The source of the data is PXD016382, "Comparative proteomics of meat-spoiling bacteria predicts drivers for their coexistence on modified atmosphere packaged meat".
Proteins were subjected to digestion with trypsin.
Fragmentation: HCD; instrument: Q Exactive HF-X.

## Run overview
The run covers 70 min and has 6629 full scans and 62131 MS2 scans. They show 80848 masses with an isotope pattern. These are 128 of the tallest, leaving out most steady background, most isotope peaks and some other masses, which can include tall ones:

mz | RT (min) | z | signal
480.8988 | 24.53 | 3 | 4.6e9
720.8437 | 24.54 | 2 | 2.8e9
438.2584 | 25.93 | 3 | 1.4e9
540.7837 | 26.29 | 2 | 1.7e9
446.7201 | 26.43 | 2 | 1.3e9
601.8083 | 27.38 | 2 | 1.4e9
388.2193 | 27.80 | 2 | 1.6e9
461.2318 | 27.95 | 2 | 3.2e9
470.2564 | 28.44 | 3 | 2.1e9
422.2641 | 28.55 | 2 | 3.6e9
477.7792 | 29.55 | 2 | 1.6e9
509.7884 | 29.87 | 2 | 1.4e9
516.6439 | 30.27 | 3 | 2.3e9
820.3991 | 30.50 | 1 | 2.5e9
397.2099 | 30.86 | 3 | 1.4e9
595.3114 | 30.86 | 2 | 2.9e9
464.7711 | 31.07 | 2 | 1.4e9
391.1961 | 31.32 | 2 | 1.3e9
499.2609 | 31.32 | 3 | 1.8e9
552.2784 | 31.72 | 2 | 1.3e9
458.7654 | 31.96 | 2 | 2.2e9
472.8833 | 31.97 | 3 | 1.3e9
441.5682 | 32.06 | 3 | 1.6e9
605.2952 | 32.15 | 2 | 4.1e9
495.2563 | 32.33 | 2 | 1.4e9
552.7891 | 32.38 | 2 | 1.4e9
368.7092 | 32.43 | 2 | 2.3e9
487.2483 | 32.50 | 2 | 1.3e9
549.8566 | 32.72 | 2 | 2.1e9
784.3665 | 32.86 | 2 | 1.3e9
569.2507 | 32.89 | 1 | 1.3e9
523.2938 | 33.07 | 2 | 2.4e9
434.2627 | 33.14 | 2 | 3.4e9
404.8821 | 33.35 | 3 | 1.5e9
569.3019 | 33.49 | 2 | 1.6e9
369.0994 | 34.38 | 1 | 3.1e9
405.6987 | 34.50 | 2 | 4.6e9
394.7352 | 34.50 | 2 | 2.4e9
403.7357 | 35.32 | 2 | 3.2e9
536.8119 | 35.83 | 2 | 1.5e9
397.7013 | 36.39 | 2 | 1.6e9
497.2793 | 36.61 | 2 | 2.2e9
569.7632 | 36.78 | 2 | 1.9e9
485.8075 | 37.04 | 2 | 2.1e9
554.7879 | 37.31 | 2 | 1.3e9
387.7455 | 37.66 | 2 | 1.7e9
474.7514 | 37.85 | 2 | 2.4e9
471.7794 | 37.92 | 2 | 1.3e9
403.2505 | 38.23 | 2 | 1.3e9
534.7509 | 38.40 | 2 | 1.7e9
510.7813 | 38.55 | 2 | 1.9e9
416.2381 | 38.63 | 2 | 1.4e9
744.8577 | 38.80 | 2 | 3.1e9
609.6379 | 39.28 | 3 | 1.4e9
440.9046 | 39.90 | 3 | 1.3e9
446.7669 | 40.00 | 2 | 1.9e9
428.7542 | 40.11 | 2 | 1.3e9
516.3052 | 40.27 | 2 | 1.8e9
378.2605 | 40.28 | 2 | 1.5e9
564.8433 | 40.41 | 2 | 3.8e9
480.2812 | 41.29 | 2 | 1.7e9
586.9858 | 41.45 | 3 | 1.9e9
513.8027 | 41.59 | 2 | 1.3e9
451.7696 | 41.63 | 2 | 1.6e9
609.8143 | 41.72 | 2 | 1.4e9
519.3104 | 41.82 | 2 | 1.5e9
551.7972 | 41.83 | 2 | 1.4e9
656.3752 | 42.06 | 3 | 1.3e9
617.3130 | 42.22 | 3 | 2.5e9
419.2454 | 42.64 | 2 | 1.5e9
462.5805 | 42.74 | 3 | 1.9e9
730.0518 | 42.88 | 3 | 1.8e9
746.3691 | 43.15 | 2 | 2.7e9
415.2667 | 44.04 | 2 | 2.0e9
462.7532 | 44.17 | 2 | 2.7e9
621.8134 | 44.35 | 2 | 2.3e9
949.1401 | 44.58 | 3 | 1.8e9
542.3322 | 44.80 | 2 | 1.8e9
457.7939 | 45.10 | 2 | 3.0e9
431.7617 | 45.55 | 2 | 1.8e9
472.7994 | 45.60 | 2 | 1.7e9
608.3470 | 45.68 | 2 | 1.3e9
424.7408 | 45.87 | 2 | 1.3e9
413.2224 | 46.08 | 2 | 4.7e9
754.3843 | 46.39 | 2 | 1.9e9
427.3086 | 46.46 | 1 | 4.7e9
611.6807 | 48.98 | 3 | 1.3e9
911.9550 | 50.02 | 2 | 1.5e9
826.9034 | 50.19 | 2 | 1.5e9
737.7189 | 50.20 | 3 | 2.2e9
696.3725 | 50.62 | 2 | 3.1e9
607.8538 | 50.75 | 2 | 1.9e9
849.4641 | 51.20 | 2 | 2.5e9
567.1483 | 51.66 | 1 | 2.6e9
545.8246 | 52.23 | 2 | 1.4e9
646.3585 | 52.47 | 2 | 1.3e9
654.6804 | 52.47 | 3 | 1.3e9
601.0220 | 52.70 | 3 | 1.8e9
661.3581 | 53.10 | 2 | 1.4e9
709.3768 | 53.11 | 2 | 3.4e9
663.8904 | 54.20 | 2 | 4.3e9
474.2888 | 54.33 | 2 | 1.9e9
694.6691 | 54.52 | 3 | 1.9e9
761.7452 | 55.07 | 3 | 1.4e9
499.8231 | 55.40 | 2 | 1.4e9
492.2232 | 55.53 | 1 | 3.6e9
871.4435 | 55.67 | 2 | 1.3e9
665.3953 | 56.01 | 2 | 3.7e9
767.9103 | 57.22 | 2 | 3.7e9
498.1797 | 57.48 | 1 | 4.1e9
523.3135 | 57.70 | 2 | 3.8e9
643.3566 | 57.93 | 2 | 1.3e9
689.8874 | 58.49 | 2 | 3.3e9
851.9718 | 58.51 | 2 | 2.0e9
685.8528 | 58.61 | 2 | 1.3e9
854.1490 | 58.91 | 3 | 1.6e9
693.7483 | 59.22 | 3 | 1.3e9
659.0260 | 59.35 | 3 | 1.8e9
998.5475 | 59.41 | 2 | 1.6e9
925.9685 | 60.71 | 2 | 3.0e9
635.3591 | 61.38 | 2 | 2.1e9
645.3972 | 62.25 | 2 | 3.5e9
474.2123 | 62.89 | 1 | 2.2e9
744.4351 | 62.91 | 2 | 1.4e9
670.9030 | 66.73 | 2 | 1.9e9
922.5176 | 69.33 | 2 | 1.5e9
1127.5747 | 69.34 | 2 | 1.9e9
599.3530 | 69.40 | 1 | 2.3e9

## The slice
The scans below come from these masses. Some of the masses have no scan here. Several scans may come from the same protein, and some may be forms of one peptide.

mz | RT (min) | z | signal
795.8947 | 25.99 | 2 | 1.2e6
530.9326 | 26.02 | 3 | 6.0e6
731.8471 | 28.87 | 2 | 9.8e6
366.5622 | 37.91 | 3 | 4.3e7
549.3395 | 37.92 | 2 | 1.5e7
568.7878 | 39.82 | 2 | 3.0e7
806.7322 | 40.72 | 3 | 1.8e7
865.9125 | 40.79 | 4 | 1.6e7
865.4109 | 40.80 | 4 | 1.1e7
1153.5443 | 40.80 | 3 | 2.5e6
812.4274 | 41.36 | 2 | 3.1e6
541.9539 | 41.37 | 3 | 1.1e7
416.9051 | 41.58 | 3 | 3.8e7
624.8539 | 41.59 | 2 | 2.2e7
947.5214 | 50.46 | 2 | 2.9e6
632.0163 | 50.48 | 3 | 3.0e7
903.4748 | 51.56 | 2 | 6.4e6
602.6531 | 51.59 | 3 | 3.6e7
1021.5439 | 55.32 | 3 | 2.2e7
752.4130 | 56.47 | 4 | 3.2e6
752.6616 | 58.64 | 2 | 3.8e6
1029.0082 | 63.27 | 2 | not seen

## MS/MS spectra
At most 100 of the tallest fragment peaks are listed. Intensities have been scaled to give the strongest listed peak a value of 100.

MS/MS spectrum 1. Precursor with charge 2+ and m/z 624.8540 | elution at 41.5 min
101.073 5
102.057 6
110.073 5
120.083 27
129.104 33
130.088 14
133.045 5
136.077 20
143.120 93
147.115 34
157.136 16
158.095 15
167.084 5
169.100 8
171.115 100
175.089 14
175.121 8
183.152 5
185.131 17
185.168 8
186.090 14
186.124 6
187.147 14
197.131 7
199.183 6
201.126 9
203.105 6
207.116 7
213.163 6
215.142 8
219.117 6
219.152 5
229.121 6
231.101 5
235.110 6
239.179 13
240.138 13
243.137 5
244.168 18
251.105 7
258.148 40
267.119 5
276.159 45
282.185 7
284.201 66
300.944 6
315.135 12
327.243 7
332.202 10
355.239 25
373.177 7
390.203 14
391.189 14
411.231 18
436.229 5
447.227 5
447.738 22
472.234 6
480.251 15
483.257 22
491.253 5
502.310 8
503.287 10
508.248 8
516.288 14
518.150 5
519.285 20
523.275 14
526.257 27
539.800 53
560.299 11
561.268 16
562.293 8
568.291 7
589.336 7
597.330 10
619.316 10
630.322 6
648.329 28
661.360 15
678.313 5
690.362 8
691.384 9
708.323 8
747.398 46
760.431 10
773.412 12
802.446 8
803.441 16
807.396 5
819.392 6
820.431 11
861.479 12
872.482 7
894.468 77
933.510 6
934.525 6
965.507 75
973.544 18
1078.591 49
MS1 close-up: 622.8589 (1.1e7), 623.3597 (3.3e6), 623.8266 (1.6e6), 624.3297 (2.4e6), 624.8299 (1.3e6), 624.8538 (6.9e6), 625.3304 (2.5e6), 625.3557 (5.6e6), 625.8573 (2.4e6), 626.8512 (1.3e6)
Peak annotations: imm. E 102.057; imm. F 120.083; y1-H2O 129.104; y1-NH3 130.088; a2 143.120; y1 147.115; internal-LA-CO 157.136; b2 171.115; internal-LA 185.131; internal-VL-CO 185.168; internal-VE-CO 201.126; internal-VL 213.163; internal-AF 219.117; internal-VE 229.121; y2-H2O 258.148; y2 276.159; b3 284.201; a4 327.243; internal-LAF 332.202; b4 355.239; y3-H2O 373.177; y3 391.189; internal-AFVE 447.227; y7 2+ 447.738; y8 2+ 483.257; b5 502.310; y4 519.285; y9 2+ 539.800; y10 2+ 589.336; y5-H2O 630.322; y5 648.329; y6 747.398; y7 894.468; y8 965.507; b9 973.544; y9 1078.591
Possible identities: {"AVLAFVEKDEK": "99%"}

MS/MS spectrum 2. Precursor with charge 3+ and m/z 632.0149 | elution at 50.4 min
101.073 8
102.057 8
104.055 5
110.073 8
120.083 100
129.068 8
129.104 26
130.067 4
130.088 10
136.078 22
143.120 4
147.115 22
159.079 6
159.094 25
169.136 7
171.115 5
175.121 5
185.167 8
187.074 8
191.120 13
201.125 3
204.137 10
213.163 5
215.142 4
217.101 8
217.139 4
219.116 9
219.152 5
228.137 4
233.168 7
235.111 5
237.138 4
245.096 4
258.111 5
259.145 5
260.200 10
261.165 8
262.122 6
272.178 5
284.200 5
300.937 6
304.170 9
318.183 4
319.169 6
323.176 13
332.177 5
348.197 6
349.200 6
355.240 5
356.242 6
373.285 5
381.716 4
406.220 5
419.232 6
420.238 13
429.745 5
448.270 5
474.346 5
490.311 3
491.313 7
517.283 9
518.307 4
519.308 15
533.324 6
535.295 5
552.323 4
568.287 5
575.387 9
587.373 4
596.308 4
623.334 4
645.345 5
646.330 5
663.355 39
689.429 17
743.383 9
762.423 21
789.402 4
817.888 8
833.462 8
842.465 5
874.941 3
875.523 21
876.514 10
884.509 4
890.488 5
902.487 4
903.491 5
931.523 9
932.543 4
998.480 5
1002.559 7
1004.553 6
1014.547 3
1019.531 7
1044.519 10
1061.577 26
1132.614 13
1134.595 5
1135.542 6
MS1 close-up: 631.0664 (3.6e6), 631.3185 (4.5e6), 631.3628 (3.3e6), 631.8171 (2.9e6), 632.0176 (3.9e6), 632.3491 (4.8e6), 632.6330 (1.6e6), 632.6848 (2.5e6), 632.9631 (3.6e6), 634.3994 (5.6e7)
Peak annotations: imm. Q 101.073; imm. E 102.057; imm. F 120.083; internal-AG 129.068; y1-H2O 129.104; y1-NH3 130.088; internal-VA-CO 143.120; y1 147.115; internal-SA 159.079; imm. W 159.094; internal-VA 171.115; internal-GE 187.074; internal-TL 215.142; internal-FS-H2O 217.101; internal-QV 228.137; internal-FS 235.111; internal-AGE 258.111; b2-NH3 259.145; y2 260.200; b6-H2O 2+ 323.176; b6 2+ 332.177; y3 373.285; b7 2+ 381.716; y7-NH3 2+ 429.745; b5-H2O 517.283; b5 535.295; y5 575.387; b6-H2O 645.345; b6-NH3 646.330; b6 663.355; y6 689.429; b7 762.423; b8 833.462; b9 890.488; y8 1004.553; b10 1019.531; y9 1061.577; y10 1132.614
Possible identities: {"KFSATQVAGEWNTTLIK": "99%"}

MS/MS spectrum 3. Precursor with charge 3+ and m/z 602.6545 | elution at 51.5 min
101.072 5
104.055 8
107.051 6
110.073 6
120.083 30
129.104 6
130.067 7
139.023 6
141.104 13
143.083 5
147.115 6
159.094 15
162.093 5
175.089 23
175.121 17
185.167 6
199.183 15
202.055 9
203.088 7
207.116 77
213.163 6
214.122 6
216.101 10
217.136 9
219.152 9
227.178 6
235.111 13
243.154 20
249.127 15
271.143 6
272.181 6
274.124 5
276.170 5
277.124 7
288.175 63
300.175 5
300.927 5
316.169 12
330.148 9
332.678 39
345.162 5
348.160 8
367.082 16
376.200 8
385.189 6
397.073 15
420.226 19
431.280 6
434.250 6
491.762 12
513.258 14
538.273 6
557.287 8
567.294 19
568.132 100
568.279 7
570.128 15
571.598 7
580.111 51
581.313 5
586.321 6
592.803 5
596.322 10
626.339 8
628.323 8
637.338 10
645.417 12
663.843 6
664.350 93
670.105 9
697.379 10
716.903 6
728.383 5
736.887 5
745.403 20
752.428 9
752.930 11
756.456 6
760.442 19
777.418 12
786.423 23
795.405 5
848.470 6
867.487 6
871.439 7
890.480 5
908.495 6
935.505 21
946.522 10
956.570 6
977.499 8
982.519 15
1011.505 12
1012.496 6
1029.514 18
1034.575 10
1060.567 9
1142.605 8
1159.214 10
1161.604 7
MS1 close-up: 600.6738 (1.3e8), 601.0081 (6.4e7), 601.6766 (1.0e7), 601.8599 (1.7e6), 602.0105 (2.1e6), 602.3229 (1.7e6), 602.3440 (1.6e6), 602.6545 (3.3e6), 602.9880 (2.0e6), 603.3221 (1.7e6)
Peak annotations: imm. H 110.073; imm. F 120.083; y1 175.121; a2 207.116; b2 235.111; b3-H2O 274.124; y3-NH3 316.169; y6 2+ 332.678; y4 420.226; y5 567.294; y11 2+ 586.321; y6 664.350; b14-H2O 2+ 728.383; y15-H2O 2+ 777.418; y15 2+ 786.423; y8 848.470; b8 871.439; y9 935.505; b10-H2O 1011.505; b10 1029.514; y10 1034.575; b11 1142.605
Possible identities: {"SFGTLEHVSAIPFSSAR": "99%"}

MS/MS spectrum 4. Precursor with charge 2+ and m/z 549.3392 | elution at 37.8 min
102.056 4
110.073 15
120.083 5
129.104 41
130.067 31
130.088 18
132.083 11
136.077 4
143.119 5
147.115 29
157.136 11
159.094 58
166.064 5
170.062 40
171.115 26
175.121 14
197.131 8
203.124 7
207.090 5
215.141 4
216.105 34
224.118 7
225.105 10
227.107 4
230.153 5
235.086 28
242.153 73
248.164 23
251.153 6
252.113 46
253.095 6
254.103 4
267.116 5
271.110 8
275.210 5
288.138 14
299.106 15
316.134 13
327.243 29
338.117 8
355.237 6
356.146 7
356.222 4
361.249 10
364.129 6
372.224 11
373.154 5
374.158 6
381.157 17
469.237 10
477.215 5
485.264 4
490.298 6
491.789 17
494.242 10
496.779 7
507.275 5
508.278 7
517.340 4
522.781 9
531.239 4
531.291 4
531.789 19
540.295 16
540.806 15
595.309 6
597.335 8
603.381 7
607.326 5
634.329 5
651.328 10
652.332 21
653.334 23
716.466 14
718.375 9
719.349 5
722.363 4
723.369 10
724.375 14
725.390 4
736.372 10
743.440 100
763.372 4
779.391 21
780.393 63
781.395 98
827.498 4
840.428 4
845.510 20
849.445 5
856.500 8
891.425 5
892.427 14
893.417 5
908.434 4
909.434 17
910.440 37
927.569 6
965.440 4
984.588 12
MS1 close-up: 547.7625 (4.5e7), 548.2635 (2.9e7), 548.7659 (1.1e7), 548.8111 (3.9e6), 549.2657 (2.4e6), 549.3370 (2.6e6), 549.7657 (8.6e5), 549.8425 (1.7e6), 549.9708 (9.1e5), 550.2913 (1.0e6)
Peak annotations: imm. E 102.056; y1-H2O 129.104; y1-NH3 130.088; a2 143.119; y1 147.115; b2 171.115; b3 242.153; y2 275.210; a4 327.243; b4 355.237; y6 2+ 372.224; internal-IPEE 469.237; y4 517.340; internal-PEELK 597.335; y6 743.440; y8 927.569; y9 984.588
Possible identities: {"LGAIPEELKK": "99%"}
Apparently also in the isolation window: NHEIIELTK (2+), giving y2 248.164; b2 252.113; y3 361.249; b3 381.157; y4 490.298; b4 494.242; y5 603.381; b5 607.326; y6 716.466; b6 736.372; y7 845.510

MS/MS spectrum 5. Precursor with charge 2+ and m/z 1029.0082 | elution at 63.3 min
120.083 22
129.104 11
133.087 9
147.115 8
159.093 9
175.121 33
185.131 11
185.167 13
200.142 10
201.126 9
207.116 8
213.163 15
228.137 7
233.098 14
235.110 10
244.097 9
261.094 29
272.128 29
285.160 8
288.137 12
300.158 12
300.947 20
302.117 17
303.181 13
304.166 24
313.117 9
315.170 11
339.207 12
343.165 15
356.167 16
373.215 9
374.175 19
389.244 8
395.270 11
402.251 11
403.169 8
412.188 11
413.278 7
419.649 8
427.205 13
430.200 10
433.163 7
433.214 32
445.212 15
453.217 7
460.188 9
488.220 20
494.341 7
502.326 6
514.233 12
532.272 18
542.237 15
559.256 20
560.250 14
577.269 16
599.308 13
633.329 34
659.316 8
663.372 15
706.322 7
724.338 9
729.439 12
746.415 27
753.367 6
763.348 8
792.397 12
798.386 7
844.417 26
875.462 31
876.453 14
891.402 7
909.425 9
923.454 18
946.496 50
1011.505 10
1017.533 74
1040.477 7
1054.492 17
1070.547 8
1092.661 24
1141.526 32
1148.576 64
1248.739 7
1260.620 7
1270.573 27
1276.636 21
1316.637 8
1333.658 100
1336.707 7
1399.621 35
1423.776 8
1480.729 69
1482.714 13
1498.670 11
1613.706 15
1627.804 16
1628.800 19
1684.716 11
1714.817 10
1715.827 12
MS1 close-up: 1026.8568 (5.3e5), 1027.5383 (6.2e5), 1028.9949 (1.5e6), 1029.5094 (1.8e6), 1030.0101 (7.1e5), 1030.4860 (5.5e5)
Peak annotations: imm. F 120.083; a2 129.104; y1 175.121; internal-TV 201.126; internal-SF-CO 207.116; internal-SF 235.110; internal-GDA 244.097; b3 272.128; y2 304.166; a4 315.170; b4 343.165; internal-MAAE 403.169; b5-H2O 412.188; b5 430.200; y3 433.214; internal-ASFF 453.217; b6-H2O 559.256; b6 577.269; y5 633.329; b7-H2O 706.322; b7 724.338; y6 746.415; b8-H2O 763.348; y7 875.462; b9 909.425; y8 946.496; y9 1017.533; y10 1148.576; y11 1276.636; y12-NH3 1316.637; y12 1333.658; y13 1480.729; y14 1627.804; y14 13C 1628.800
Possible identities: {"VGDASFFGQMAAELTVEER": "90%"}

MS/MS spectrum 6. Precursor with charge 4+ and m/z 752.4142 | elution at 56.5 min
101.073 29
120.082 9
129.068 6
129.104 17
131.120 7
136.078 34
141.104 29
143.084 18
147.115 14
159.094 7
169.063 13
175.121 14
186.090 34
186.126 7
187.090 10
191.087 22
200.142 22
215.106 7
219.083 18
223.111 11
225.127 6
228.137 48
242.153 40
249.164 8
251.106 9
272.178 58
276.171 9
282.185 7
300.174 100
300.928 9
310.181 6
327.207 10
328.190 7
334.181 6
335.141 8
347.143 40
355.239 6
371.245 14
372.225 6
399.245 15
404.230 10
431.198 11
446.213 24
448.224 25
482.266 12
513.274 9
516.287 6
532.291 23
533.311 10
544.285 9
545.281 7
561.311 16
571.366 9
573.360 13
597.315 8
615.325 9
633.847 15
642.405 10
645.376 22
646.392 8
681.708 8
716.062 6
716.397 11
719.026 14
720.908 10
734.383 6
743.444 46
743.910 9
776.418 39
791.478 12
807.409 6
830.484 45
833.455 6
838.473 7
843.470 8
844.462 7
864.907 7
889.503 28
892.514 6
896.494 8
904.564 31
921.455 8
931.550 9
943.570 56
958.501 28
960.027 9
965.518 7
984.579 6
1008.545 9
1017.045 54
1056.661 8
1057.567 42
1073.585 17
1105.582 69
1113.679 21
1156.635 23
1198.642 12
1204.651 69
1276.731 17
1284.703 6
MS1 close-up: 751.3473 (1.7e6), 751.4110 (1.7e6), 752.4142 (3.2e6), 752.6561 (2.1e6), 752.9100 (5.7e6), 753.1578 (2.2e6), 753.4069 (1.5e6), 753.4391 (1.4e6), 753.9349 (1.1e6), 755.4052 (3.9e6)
Against scan 4, this peptide measures about 1908.96 Da heavier. Shared peaks include scan 4's y1, y6, y6 2+ and y9.
Peak annotations: imm. Q 101.073; imm. F 120.082; y1-H2O 129.104; imm. Y 136.078; y1 147.115; b2-NH3 169.063; b2 186.090; y6 2+ 372.225; b5 513.274; y5 646.392; y6 743.444; y15 2+ 838.473; b9-NH3 958.501; y9 984.579
Possible identities: {"GQLDVVSYINGANTSFDKLGAIPEELKK": "60%"}
Apparently also in the isolation window: INYGILSTASIVPR (2+), giving y1 175.121; b2 228.137; y2 272.178; y3 371.245; b4 448.224; b5 561.311; y5 571.366; y6 642.405; y8 830.484; y9 943.570; y10 1056.661; y11 1113.679

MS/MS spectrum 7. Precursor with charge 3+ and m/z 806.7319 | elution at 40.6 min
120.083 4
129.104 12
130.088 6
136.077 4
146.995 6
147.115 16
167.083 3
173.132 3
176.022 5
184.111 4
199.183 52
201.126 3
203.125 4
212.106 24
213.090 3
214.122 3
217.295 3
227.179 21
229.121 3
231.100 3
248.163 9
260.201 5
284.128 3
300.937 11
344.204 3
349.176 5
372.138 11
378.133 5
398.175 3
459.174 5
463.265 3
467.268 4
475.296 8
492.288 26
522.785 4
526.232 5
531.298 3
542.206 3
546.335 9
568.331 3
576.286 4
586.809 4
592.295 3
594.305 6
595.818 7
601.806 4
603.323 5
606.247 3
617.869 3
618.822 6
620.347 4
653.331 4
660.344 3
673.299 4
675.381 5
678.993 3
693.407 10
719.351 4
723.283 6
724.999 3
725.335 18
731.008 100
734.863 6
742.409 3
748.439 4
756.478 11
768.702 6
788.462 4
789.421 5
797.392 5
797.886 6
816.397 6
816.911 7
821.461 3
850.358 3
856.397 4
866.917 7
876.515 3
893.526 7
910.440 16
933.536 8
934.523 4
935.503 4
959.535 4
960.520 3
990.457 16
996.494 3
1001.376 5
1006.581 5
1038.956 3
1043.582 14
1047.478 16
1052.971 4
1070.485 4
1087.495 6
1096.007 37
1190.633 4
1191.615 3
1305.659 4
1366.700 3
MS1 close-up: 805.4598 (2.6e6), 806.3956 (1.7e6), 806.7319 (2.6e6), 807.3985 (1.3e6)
Peak annotations: imm. F 120.083; y1-H2O 129.104; y1-NH3 130.088; imm. Y 136.077; y1 147.115; internal-PN-CO 184.111; a2 199.183; internal-PN 212.106; b2 227.179; y2 248.163; internal-PNC(+57.02) 372.138; internal-PNC(+57.02)S 459.174; y8 2+ 467.268; y4 492.288; y9-NH3 2+ 522.785; y9 2+ 531.298; y10-H2O 2+ 586.809; y10 2+ 595.818; y5-NH3 603.323; y5 620.347; y11 2+ 653.331; internal-PNC(+57.02)STY 723.283; y18 3+ 731.008; y12 2+ 734.863; y6 748.439; y19 3+ 768.702; y13 2+ 816.397; y14 2+ 866.917; y7 876.515; y15 2+ 910.440; y8 933.536; y16 2+ 990.457; y17-NH3 2+ 1038.956; y9-H2O 1043.582; y17 2+ 1047.478; y18-NH3 2+ 1087.495; y18 2+ 1096.007; y10 1190.633; y11 1305.659
Possible identities: {"ILPNC(+57.02)STYYDEQGQKQPFTK selected as M+1": "99%"}

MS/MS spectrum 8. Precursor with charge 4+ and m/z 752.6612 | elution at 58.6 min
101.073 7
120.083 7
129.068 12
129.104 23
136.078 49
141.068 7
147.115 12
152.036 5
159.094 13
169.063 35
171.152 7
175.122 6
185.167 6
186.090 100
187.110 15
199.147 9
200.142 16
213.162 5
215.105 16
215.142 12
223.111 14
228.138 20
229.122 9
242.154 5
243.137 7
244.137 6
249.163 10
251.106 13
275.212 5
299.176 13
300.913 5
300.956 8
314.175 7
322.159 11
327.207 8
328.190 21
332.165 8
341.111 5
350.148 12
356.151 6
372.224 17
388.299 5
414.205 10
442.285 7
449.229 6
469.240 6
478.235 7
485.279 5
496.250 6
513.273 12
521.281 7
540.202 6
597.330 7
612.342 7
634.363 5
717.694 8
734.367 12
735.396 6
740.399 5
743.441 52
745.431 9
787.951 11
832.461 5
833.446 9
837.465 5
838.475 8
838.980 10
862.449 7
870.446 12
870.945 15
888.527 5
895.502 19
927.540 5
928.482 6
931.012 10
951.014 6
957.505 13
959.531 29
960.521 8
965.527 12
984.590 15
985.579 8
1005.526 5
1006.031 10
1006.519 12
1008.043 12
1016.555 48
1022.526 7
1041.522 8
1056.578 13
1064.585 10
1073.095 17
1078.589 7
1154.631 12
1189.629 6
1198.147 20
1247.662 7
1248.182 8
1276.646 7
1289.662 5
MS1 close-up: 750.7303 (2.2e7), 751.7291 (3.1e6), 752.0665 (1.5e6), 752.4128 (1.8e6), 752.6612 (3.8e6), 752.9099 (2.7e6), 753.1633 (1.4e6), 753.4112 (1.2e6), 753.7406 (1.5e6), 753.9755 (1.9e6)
Peak annotations: imm. Q 101.073; imm. F 120.083; internal-GA 129.068; y1-H2O 129.104; imm. Y 136.078; y1 147.115; b2-NH3 169.063; internal-VV-CO 171.152; b2 186.090; internal-VS 187.110; internal-VV 199.147; internal-IN-CO 200.142; internal-DV 215.105; internal-EL-CO 215.142; internal-SY-CO 223.111; internal-IN 228.138; internal-LD 229.122; internal-QL 242.154; internal-EL 243.137; internal-SY 251.106; y2 275.212; b3 299.176; internal-DVV 314.175; internal-LDV 328.190; internal-PEE 356.151; y6 2+ 372.224; y3 388.299; b4 414.205; internal-IPEE 469.240; internal-SYIN 478.235; a5 485.279; b5-NH3 496.250; b5 513.273; y16 3+ 597.330; b6 612.342; y6 743.441; y14 2+ 787.951; y15 2+ 838.475; y15 2+ 13C 838.980; b8 862.449; y16 2+ 895.502; y17 2+ 931.012; y18-NH3 2+ 951.014; y18 2+ 959.531; y9 984.590; y19-NH3 2+ 1008.043; y19 2+ 1016.555; y20-NH3 2+ 1064.585; y20 2+ 1073.095; y21 2+ 1154.631; y22-NH3 2+ 1189.629; y22 2+ 1198.147
Possible identities: {"GQLDVVSYINGANTSFDKLGAIPEELKK selected as M+1": "99%"}

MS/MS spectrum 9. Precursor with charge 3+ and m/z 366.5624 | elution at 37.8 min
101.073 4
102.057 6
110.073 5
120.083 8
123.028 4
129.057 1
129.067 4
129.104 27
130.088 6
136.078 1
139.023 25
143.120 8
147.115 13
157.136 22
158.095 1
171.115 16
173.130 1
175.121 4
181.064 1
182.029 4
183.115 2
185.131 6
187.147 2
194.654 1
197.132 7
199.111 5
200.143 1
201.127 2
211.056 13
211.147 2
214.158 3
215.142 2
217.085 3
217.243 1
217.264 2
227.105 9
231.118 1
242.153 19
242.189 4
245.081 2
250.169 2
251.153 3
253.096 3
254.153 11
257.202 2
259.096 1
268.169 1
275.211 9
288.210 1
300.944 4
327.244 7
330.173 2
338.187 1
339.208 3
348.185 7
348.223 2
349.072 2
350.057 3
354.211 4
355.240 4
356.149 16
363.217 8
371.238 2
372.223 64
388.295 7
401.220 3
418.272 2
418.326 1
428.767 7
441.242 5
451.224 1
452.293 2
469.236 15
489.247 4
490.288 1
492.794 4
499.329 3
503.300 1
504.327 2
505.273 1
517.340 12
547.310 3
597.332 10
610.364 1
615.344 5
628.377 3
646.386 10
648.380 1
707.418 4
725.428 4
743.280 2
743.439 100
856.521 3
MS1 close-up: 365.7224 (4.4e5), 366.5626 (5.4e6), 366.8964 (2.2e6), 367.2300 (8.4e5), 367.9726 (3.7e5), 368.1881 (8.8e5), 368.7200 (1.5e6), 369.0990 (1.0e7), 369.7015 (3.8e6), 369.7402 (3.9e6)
The same neutral mass as scan 4, in a different charge state and at about the same time. The peaks in common include scan 4's b2, b3, b4, y1, y2, y4, y6 and y6 2+.
Peak annotations: internal-GA-CO 101.073; imm. E 102.057; internal-GA 129.067; y1-H2O 129.104; y1-NH3 130.088; a2 143.120; y1 147.115; internal-AI-CO 157.136; b2 171.115; internal-AI 185.131; y3 2+ 194.654; internal-PE-CO 199.111; internal-IP 211.147; a3 214.158; internal-PE 227.105; b3 242.153; internal-LK 242.189; y4-H2O 2+ 250.169; y2-H2O 257.202; internal-EE 259.096; y2 275.211; a4 327.244; internal-GAIP 339.208; b4 355.240; internal-PEE 356.149; y6-H2O 2+ 363.217; y6 2+ 372.223; y3 388.295; y7 2+ 428.767; b5 452.293; internal-IPEE 469.236; y9 2+ 492.794; y4-H2O 499.329; y4 517.340; internal-PEELK 597.332; y5-H2O 628.377; y5 646.386; y6-H2O 725.428; y6 743.439; y7 856.521
Possible identities: {"LGAIPEELKK": "99%"}

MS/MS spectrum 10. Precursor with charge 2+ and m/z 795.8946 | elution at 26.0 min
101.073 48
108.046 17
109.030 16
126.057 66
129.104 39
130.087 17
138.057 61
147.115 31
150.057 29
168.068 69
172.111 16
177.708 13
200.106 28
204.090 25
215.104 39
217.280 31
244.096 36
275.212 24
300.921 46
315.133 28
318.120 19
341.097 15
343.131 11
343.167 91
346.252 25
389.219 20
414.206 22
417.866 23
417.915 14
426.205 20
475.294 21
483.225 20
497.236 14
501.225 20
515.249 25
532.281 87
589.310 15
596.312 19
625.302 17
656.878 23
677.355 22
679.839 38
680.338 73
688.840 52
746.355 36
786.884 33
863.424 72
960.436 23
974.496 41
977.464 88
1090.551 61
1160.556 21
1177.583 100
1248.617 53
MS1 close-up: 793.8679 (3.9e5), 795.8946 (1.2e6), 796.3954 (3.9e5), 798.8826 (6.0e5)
Peak annotations: imm. Q 101.073; y1-H2O 129.104; y1-NH3 130.087; y1 147.115; internal-QA-CO 172.111; internal-QA 200.106; b2 215.104; internal-DQ 244.096; y2 275.212; internal-DQA 315.133; b3 343.167; y3 346.252; b4 414.206; y4 475.294; b5-H2O 483.225; b6-H2O 596.312; y6 677.355; y13-H2O 2+ 679.839; y13-NH3 2+ 680.338; y13 2+ 688.840; y14 2+ 746.355; precursor-H2O 2+ 786.884; y8 863.424; y9-NH3 960.436; y9 977.464; y10 1090.551; y11-NH3 1160.556; y11 1177.583; y12 1248.617
Possible identities: {"VDQASLNGESDEAKK": "99%"}

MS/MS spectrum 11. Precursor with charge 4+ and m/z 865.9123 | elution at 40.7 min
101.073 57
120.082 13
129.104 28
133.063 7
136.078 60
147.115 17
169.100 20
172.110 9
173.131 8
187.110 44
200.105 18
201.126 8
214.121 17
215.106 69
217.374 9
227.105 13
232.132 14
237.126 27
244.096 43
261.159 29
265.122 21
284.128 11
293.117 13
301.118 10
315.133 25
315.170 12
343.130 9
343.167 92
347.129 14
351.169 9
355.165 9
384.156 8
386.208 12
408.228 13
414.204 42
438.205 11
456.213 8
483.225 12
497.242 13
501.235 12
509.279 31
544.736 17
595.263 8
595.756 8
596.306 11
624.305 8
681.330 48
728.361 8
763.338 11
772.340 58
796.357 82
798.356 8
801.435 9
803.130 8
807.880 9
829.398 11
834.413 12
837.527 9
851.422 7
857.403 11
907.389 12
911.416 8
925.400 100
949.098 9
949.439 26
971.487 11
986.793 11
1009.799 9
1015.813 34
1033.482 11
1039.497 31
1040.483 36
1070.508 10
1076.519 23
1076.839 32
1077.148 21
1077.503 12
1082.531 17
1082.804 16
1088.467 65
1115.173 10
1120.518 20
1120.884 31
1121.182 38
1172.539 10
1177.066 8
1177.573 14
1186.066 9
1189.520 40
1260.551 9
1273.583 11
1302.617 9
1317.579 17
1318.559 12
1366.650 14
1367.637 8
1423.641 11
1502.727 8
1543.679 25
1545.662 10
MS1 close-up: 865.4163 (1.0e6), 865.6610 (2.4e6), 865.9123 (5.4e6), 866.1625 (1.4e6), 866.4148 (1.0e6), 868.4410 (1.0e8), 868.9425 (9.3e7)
Peak annotations: imm. Q 101.073; imm. F 120.082; y1-H2O 129.104; imm. Y 136.078; y1 147.115; internal-QA-CO 172.110; internal-SL-CO 173.131; a2 187.110; internal-QA 200.105; internal-SL 201.126; b2 215.106; internal-PE 227.105; internal-TY-CO 237.126; internal-DQ 244.096; y2 261.159; internal-TY 265.122; internal-PEG 284.128; internal-YE 293.117; internal-NGE 301.118; internal-DQA 315.133; a3 315.170; b3 343.167; internal-PEGA 355.165; a4 386.208; y3 408.228; b4 414.204; internal-PEGAT 456.213; b5-H2O 483.225; b5 501.235; y4 509.279; y9 2+ 544.736; y10 2+ 595.263; b6-H2O 596.306; y5 624.305; y6 681.330; b7 728.361; y14-H2O 2+ 763.338; y14 2+ 772.340; y7 796.357; b16 2+ 851.422; y8-H2O 907.389; y8 925.400; y26 3+ 949.098; y26 3+ 13C 949.439; y27 3+ 986.793; y28 3+ 1015.813; y29 3+ 1039.497; y9 1088.467; y31 3+ 1120.518; b23-H2O 2+ 1177.066; b23-NH3 2+ 1177.573; b23 2+ 1186.066; y10 1189.520; y11 1260.551; y12 1317.579; y14 1543.679
Possible identities: {"VDQASLNGESDEAKKETLPEGATYEDGDTFNK selected as M+2": "90%", "VDQASLN(+0.98)GESDEAKKETLPEGATYEDGDTFNK selected as M+1": "10%"}
The extra dalton could be deamidation or an isotope peak.

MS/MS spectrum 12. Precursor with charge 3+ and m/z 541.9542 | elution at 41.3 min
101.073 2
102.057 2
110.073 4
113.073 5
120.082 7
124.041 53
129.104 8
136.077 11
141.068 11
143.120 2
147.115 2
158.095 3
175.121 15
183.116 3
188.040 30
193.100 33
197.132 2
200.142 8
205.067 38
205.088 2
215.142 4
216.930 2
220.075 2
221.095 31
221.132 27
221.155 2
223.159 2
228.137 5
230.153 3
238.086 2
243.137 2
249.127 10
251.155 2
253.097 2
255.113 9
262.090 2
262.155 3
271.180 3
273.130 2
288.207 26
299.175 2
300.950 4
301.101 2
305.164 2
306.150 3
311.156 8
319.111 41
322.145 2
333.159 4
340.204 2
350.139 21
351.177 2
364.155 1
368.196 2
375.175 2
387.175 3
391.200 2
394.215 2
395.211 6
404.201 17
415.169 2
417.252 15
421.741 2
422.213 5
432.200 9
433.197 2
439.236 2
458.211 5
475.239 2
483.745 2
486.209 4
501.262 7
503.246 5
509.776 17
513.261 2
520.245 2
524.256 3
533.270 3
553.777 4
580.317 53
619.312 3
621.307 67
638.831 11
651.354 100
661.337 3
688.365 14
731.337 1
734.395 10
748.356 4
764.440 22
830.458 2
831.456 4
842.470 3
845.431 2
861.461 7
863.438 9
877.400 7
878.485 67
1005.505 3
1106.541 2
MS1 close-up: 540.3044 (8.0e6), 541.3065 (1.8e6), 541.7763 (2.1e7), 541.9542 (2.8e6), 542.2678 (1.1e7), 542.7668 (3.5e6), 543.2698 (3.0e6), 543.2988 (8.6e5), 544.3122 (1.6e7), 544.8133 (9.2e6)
Peak annotations: imm. E 102.057; imm. F 120.082; y1-NH3 158.095; y1 175.121; a2 221.132; b2 249.127; y2 262.155; y3 391.200; y4 520.245; y9 2+ 553.777; y5 619.312; y11 2+ 638.831; y12 2+ 688.365; y6 748.356; y7 877.400; y8 1005.505; y9 1106.541
Possible identities: {"TFVGLTKEEVEESR": "90%"}
Apparently also in the isolation window: GM(+15.99)NLAYELR (2+), giving b2 205.067; y2 288.207; b3 319.111; y3 417.252; b4 432.200; y4 580.317; y5 651.354; y6 764.440; y7 878.485

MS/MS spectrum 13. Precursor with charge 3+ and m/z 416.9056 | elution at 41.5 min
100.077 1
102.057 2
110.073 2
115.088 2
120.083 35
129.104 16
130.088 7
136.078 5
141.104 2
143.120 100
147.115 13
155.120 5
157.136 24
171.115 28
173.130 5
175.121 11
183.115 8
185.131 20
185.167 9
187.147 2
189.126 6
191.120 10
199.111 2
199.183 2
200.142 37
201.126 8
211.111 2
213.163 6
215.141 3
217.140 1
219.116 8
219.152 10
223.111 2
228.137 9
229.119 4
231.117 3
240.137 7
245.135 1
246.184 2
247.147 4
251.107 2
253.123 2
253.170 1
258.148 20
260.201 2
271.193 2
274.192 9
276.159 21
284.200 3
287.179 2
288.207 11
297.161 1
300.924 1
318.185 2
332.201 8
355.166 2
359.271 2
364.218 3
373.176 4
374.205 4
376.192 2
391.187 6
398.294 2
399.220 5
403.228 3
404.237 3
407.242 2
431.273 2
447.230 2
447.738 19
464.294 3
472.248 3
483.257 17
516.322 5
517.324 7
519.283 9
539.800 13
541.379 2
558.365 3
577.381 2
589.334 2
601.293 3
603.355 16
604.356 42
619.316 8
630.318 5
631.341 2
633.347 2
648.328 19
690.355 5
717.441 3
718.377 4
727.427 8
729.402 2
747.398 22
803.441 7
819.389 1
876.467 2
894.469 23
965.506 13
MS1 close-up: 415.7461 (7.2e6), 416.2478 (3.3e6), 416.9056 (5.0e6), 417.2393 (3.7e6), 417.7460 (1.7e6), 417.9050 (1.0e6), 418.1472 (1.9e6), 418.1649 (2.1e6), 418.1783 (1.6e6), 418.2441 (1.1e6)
The same neutral mass as scan 1, at another charge and at about the same time. Shared peaks include scan 1's y5, y6, y7, y7 2+, y8, y8 2+, y9 2+ and y10 2+.
Peak annotations: imm. E 102.057; imm. F 120.083; y1-H2O 129.104; y1-NH3 130.088; a2 143.120; y1 147.115; internal-LA-CO 157.136; b2 171.115; internal-LA 185.131; internal-VL-CO 185.167; internal-AF-CO 191.120; internal-VL 213.163; internal-AF 219.116; internal-FV-CO 219.152; internal-FV 247.147; y2-H2O 258.148; y2 276.159; b3 284.200; internal-AFV 318.185; internal-LAF 332.201; y3-H2O 373.176; y6 2+ 374.205; internal-FVE 376.192; y3 391.187; internal-VLAF 431.273; internal-AFVE 447.230; y7 2+ 447.738; internal-VEKD 472.248; y8 2+ 483.257; y4 519.283; y9 2+ 539.800; y10 2+ 589.334; y5-H2O 630.318; y5 648.328; y6 747.398; y7 894.469; y8 965.506
Possible identities: {"AVLAFVEKDEK": "99%"}

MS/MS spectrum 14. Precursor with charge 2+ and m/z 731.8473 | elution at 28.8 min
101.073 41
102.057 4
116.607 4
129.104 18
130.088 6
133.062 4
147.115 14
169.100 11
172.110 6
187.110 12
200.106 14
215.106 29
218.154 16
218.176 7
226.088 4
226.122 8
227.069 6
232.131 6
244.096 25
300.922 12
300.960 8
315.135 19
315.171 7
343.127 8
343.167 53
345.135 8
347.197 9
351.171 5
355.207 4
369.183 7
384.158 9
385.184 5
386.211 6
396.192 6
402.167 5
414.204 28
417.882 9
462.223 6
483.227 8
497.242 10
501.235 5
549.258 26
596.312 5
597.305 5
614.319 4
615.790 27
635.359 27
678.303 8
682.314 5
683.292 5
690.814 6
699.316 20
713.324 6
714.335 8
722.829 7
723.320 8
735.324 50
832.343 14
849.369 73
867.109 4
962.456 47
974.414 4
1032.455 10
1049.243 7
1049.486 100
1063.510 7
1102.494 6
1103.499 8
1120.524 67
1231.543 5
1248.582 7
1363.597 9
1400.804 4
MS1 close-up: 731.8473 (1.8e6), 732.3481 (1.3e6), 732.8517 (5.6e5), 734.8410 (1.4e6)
Against scan 10, the neutral mass is about 128.09 Da lighter. Recurring here: that scan's b2, b3, b4 and y1. Shifted by that mass: scan 10's y3 to 218.154 (y2 here), y4 to 347.197 (y3 here), y6 to 549.258 (y5 here), y8 to 735.324 (y7 here), y9 to 849.369 (y8 here).
Peak annotations: imm. Q 101.073; imm. E 102.057; y1-H2O 129.104; y1-NH3 130.088; y1 147.115; internal-QA-CO 172.110; a2 187.110; internal-QA 200.106; b2 215.106; y2 218.154; internal-DQ 244.096; internal-DQA 315.135; a3 315.171; b3 343.167; y3 347.197; a4 386.211; b4-H2O 396.192; internal-DQAS 402.167; b4 414.204; y4 462.223; b5-H2O 483.227; b5 501.235; y5 549.258; b6-H2O 596.312; b6-NH3 597.305; b6 614.319; y12-H2O 2+ 615.790; y6 678.303; y13 2+ 682.314; precursor-H2O 2+ 722.829; precursor-NH3 2+ 723.320; y7 735.324; y8-NH3 832.343; y8 849.369; y9 962.456; y10-NH3 1032.455; y10 1049.486; y11-NH3 1103.499; y11 1120.524; y12-NH3 1231.543; y12 1248.582; y13 1363.597
Possible identities: {"VDQASLNGESDEAK": "99%"}

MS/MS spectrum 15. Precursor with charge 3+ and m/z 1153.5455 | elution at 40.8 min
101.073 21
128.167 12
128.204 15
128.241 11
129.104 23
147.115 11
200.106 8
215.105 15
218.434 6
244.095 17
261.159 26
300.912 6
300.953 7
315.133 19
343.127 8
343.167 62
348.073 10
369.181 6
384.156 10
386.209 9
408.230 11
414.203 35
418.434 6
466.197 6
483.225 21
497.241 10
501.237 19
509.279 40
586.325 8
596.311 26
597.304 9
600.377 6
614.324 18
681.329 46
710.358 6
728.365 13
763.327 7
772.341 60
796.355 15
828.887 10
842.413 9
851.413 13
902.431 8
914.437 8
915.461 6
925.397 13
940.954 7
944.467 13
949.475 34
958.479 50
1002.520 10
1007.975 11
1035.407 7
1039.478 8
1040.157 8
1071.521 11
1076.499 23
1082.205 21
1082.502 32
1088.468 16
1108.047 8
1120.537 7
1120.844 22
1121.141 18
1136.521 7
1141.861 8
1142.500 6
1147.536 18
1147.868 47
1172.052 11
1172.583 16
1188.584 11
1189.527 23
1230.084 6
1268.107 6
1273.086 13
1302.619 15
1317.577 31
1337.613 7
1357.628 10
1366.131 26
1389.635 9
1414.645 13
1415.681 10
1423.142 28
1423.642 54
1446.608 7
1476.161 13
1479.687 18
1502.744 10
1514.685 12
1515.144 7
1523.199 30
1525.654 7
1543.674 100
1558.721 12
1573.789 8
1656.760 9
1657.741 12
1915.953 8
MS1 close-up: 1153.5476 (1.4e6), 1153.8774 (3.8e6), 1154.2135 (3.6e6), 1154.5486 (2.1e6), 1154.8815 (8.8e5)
Compared with scan 10, this peptide measures about 1867.84 Da heavier. Recurring here: that scan's b2, b3, b4 and y1.
Peak annotations: imm. Q 101.073; y1-H2O 129.104; y1 147.115; internal-QA 200.106; b2 215.105; internal-DQ 244.095; y2 261.159; internal-DQA 315.133; b3 343.167; a4 386.209; y3 408.230; b4 414.203; b5-H2O 483.225; b5 501.237; y4 509.279; a6 586.325; b6-H2O 596.311; b6-NH3 597.304; b6 614.324; y6 681.329; b7-H2O 710.358; b7 728.365; y14-H2O 2+ 763.327; y14 2+ 772.341; y7 796.355; y15 2+ 828.887; b16-H2O 2+ 842.413; b16 2+ 851.413; b9 914.437; y8 925.397; b18-H2O 2+ 949.475; b18 2+ 958.479; y18 2+ 1007.975; b20 2+ 1071.521; y9 1088.468; precursor-H2O 3+ 1147.536; precursor-NH3 3+ 1147.868; y21 2+ 1172.052; y10 1189.527; y23 2+ 1273.086; y12 1317.577; y24 2+ 1337.613; y25-NH3 2+ 1357.628; y25 2+ 1366.131; b26 2+ 1389.635; y26-NH3 2+ 1414.645; y26 2+ 1423.142; y26 2+ 13C 1423.642; y13 1446.608; y27 2+ 1479.687; y28-NH3 2+ 1514.685; y28 2+ 1523.199; y14-H2O 1525.654; y14 1543.674; y29 2+ 1558.721; y15 1656.760; b18 1915.953
Possible identities: {"VDQASLNGESDEAKKETLPEGATYEDGDTFNK": "99%"}

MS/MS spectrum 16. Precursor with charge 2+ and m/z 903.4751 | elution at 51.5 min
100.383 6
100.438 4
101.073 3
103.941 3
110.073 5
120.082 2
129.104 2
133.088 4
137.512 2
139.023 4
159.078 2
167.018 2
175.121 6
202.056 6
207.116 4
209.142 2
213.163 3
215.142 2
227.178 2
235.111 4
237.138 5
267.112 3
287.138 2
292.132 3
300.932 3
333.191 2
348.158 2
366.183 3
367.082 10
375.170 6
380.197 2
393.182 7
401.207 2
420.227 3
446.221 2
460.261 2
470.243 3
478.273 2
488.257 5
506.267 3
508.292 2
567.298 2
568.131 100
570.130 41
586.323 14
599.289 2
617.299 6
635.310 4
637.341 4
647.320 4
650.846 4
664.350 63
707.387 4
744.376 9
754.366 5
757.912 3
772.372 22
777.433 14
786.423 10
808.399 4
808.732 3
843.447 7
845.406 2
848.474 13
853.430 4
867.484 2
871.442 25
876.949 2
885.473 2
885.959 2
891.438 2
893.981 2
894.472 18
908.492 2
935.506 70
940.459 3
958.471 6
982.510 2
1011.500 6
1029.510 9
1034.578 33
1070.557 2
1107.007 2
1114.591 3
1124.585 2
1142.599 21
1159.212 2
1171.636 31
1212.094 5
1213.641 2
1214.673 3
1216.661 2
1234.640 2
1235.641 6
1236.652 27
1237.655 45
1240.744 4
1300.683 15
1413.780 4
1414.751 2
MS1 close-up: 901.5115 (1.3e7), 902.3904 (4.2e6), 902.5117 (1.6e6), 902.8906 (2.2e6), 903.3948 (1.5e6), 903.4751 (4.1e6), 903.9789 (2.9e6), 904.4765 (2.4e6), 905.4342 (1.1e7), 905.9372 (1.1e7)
Same neutral mass as scan 3, in a different charge state and at about the same time. Recurring here: scan 3's y4, y5, y6, y8, y9, y10, y11 2+ and y15 2+.
Peak annotations: imm. H 110.073; imm. F 120.082; internal-GT 159.078; y1 175.121; a2 207.116; internal-HV-CO 209.142; internal-TL 215.142; b2 235.111; internal-HV 237.138; internal-EH 267.112; b3 292.132; y3 333.191; internal-EHV 366.183; b4-H2O 375.170; internal-LEH 380.197; b4 393.182; internal-GTLE 401.207; y4 420.227; a5 478.273; b5-H2O 488.257; b5 506.267; y5 567.298; y11 2+ 586.323; b6-H2O 617.299; b6 635.310; y6-NH3 647.320; y12 2+ 650.846; y6 664.350; y13 2+ 707.387; a7 744.376; b7-H2O 754.366; y14 2+ 757.912; b7 772.372; y7 777.433; y15 2+ 786.423; a8 843.447; y8 848.474; b8-H2O 853.430; b8 871.442; precursor-H2O 2+ 894.472; y9 935.506; b9-H2O 940.459; b9 958.471; b10-H2O 1011.500; b10 1029.510; y10 1034.578; b11-H2O 1124.585; b11 1142.599; y11 1171.636; y12 1300.683
Possible identities: {"SFGTLEHVSAIPFSSAR": "99%"}

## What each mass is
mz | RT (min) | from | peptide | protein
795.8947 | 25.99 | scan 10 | VDQASLNGESDEAKK | P-type Ca(2+) transporter (A0AAW9K151)
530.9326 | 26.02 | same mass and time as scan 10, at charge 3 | VDQASLNGESDEAKK | P-type Ca(2+) transporter (A0AAW9K151)
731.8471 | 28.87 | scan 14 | VDQASLNGESDEAK | P-type Ca(2+) transporter (A0AAW9K151)
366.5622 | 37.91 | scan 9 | LGAIPEELKK | P-type Ca(2+) transporter (A0AAW9K151)
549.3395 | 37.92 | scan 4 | LGAIPEELKK | P-type Ca(2+) transporter (A0AAW9K151)
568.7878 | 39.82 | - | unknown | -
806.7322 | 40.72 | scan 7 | ILPNC(+57.02)STYYDEQGQKQPFTK selected as M+1 | P-type Ca(2+) transporter (A0AAW9K151)
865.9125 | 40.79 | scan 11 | VDQASLNGESDEAKKETLPEGATYEDGDTFNK selected as M+2 | P-type Ca(2+) transporter (A0AAW9K151)
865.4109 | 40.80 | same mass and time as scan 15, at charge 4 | VDQASLNGESDEAKKETLPEGATYEDGDTFNK | P-type Ca(2+) transporter (A0AAW9K151)
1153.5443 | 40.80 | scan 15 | VDQASLNGESDEAKKETLPEGATYEDGDTFNK | P-type Ca(2+) transporter (A0AAW9K151)
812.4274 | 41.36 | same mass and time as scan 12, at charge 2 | TFVGLTKEEVEESR | P-type Ca(2+) transporter (A0AAW9K151)
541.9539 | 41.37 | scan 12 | TFVGLTKEEVEESR | P-type Ca(2+) transporter (A0AAW9K151)
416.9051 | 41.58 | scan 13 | AVLAFVEKDEK | P-type Ca(2+) transporter (A0AAW9K151)
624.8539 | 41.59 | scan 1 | AVLAFVEKDEK | P-type Ca(2+) transporter (A0AAW9K151)
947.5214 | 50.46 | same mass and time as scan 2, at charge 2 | KFSATQVAGEWNTTLIK | P-type Ca(2+) transporter (A0AAW9K151)
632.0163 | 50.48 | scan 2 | KFSATQVAGEWNTTLIK | P-type Ca(2+) transporter (A0AAW9K151)
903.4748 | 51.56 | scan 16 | SFGTLEHVSAIPFSSAR | P-type Ca(2+) transporter (A0AAW9K151)
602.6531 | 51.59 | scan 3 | SFGTLEHVSAIPFSSAR | P-type Ca(2+) transporter (A0AAW9K151)
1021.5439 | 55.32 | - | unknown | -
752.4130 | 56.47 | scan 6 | GQLDVVSYINGANTSFDKLGAIPEELKK (uncertain) | P-type Ca(2+) transporter (A0AAW9K151), if the peptide is right
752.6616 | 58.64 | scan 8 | GQLDVVSYINGANTSFDKLGAIPEELKK selected as M+1 | P-type Ca(2+) transporter (A0AAW9K151)
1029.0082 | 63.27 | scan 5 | VGDASFFGQMAAELTVEER | P-type Ca(2+) transporter (A0AAW9K151)

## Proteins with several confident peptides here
- Scans 1, 2, 3, 4, 5, 7, 8, 9, 10, 11, 12, 13, 14, 15 and 16: 11 peptides of P-type Ca(2+) transporter (RAK27_13130, A0AAW9K151). These scans cover residues 4-17, 150-181, 202-220, 347-374, 407-451 and 457-476 of its 880 residues. Scan 6 may belong here too.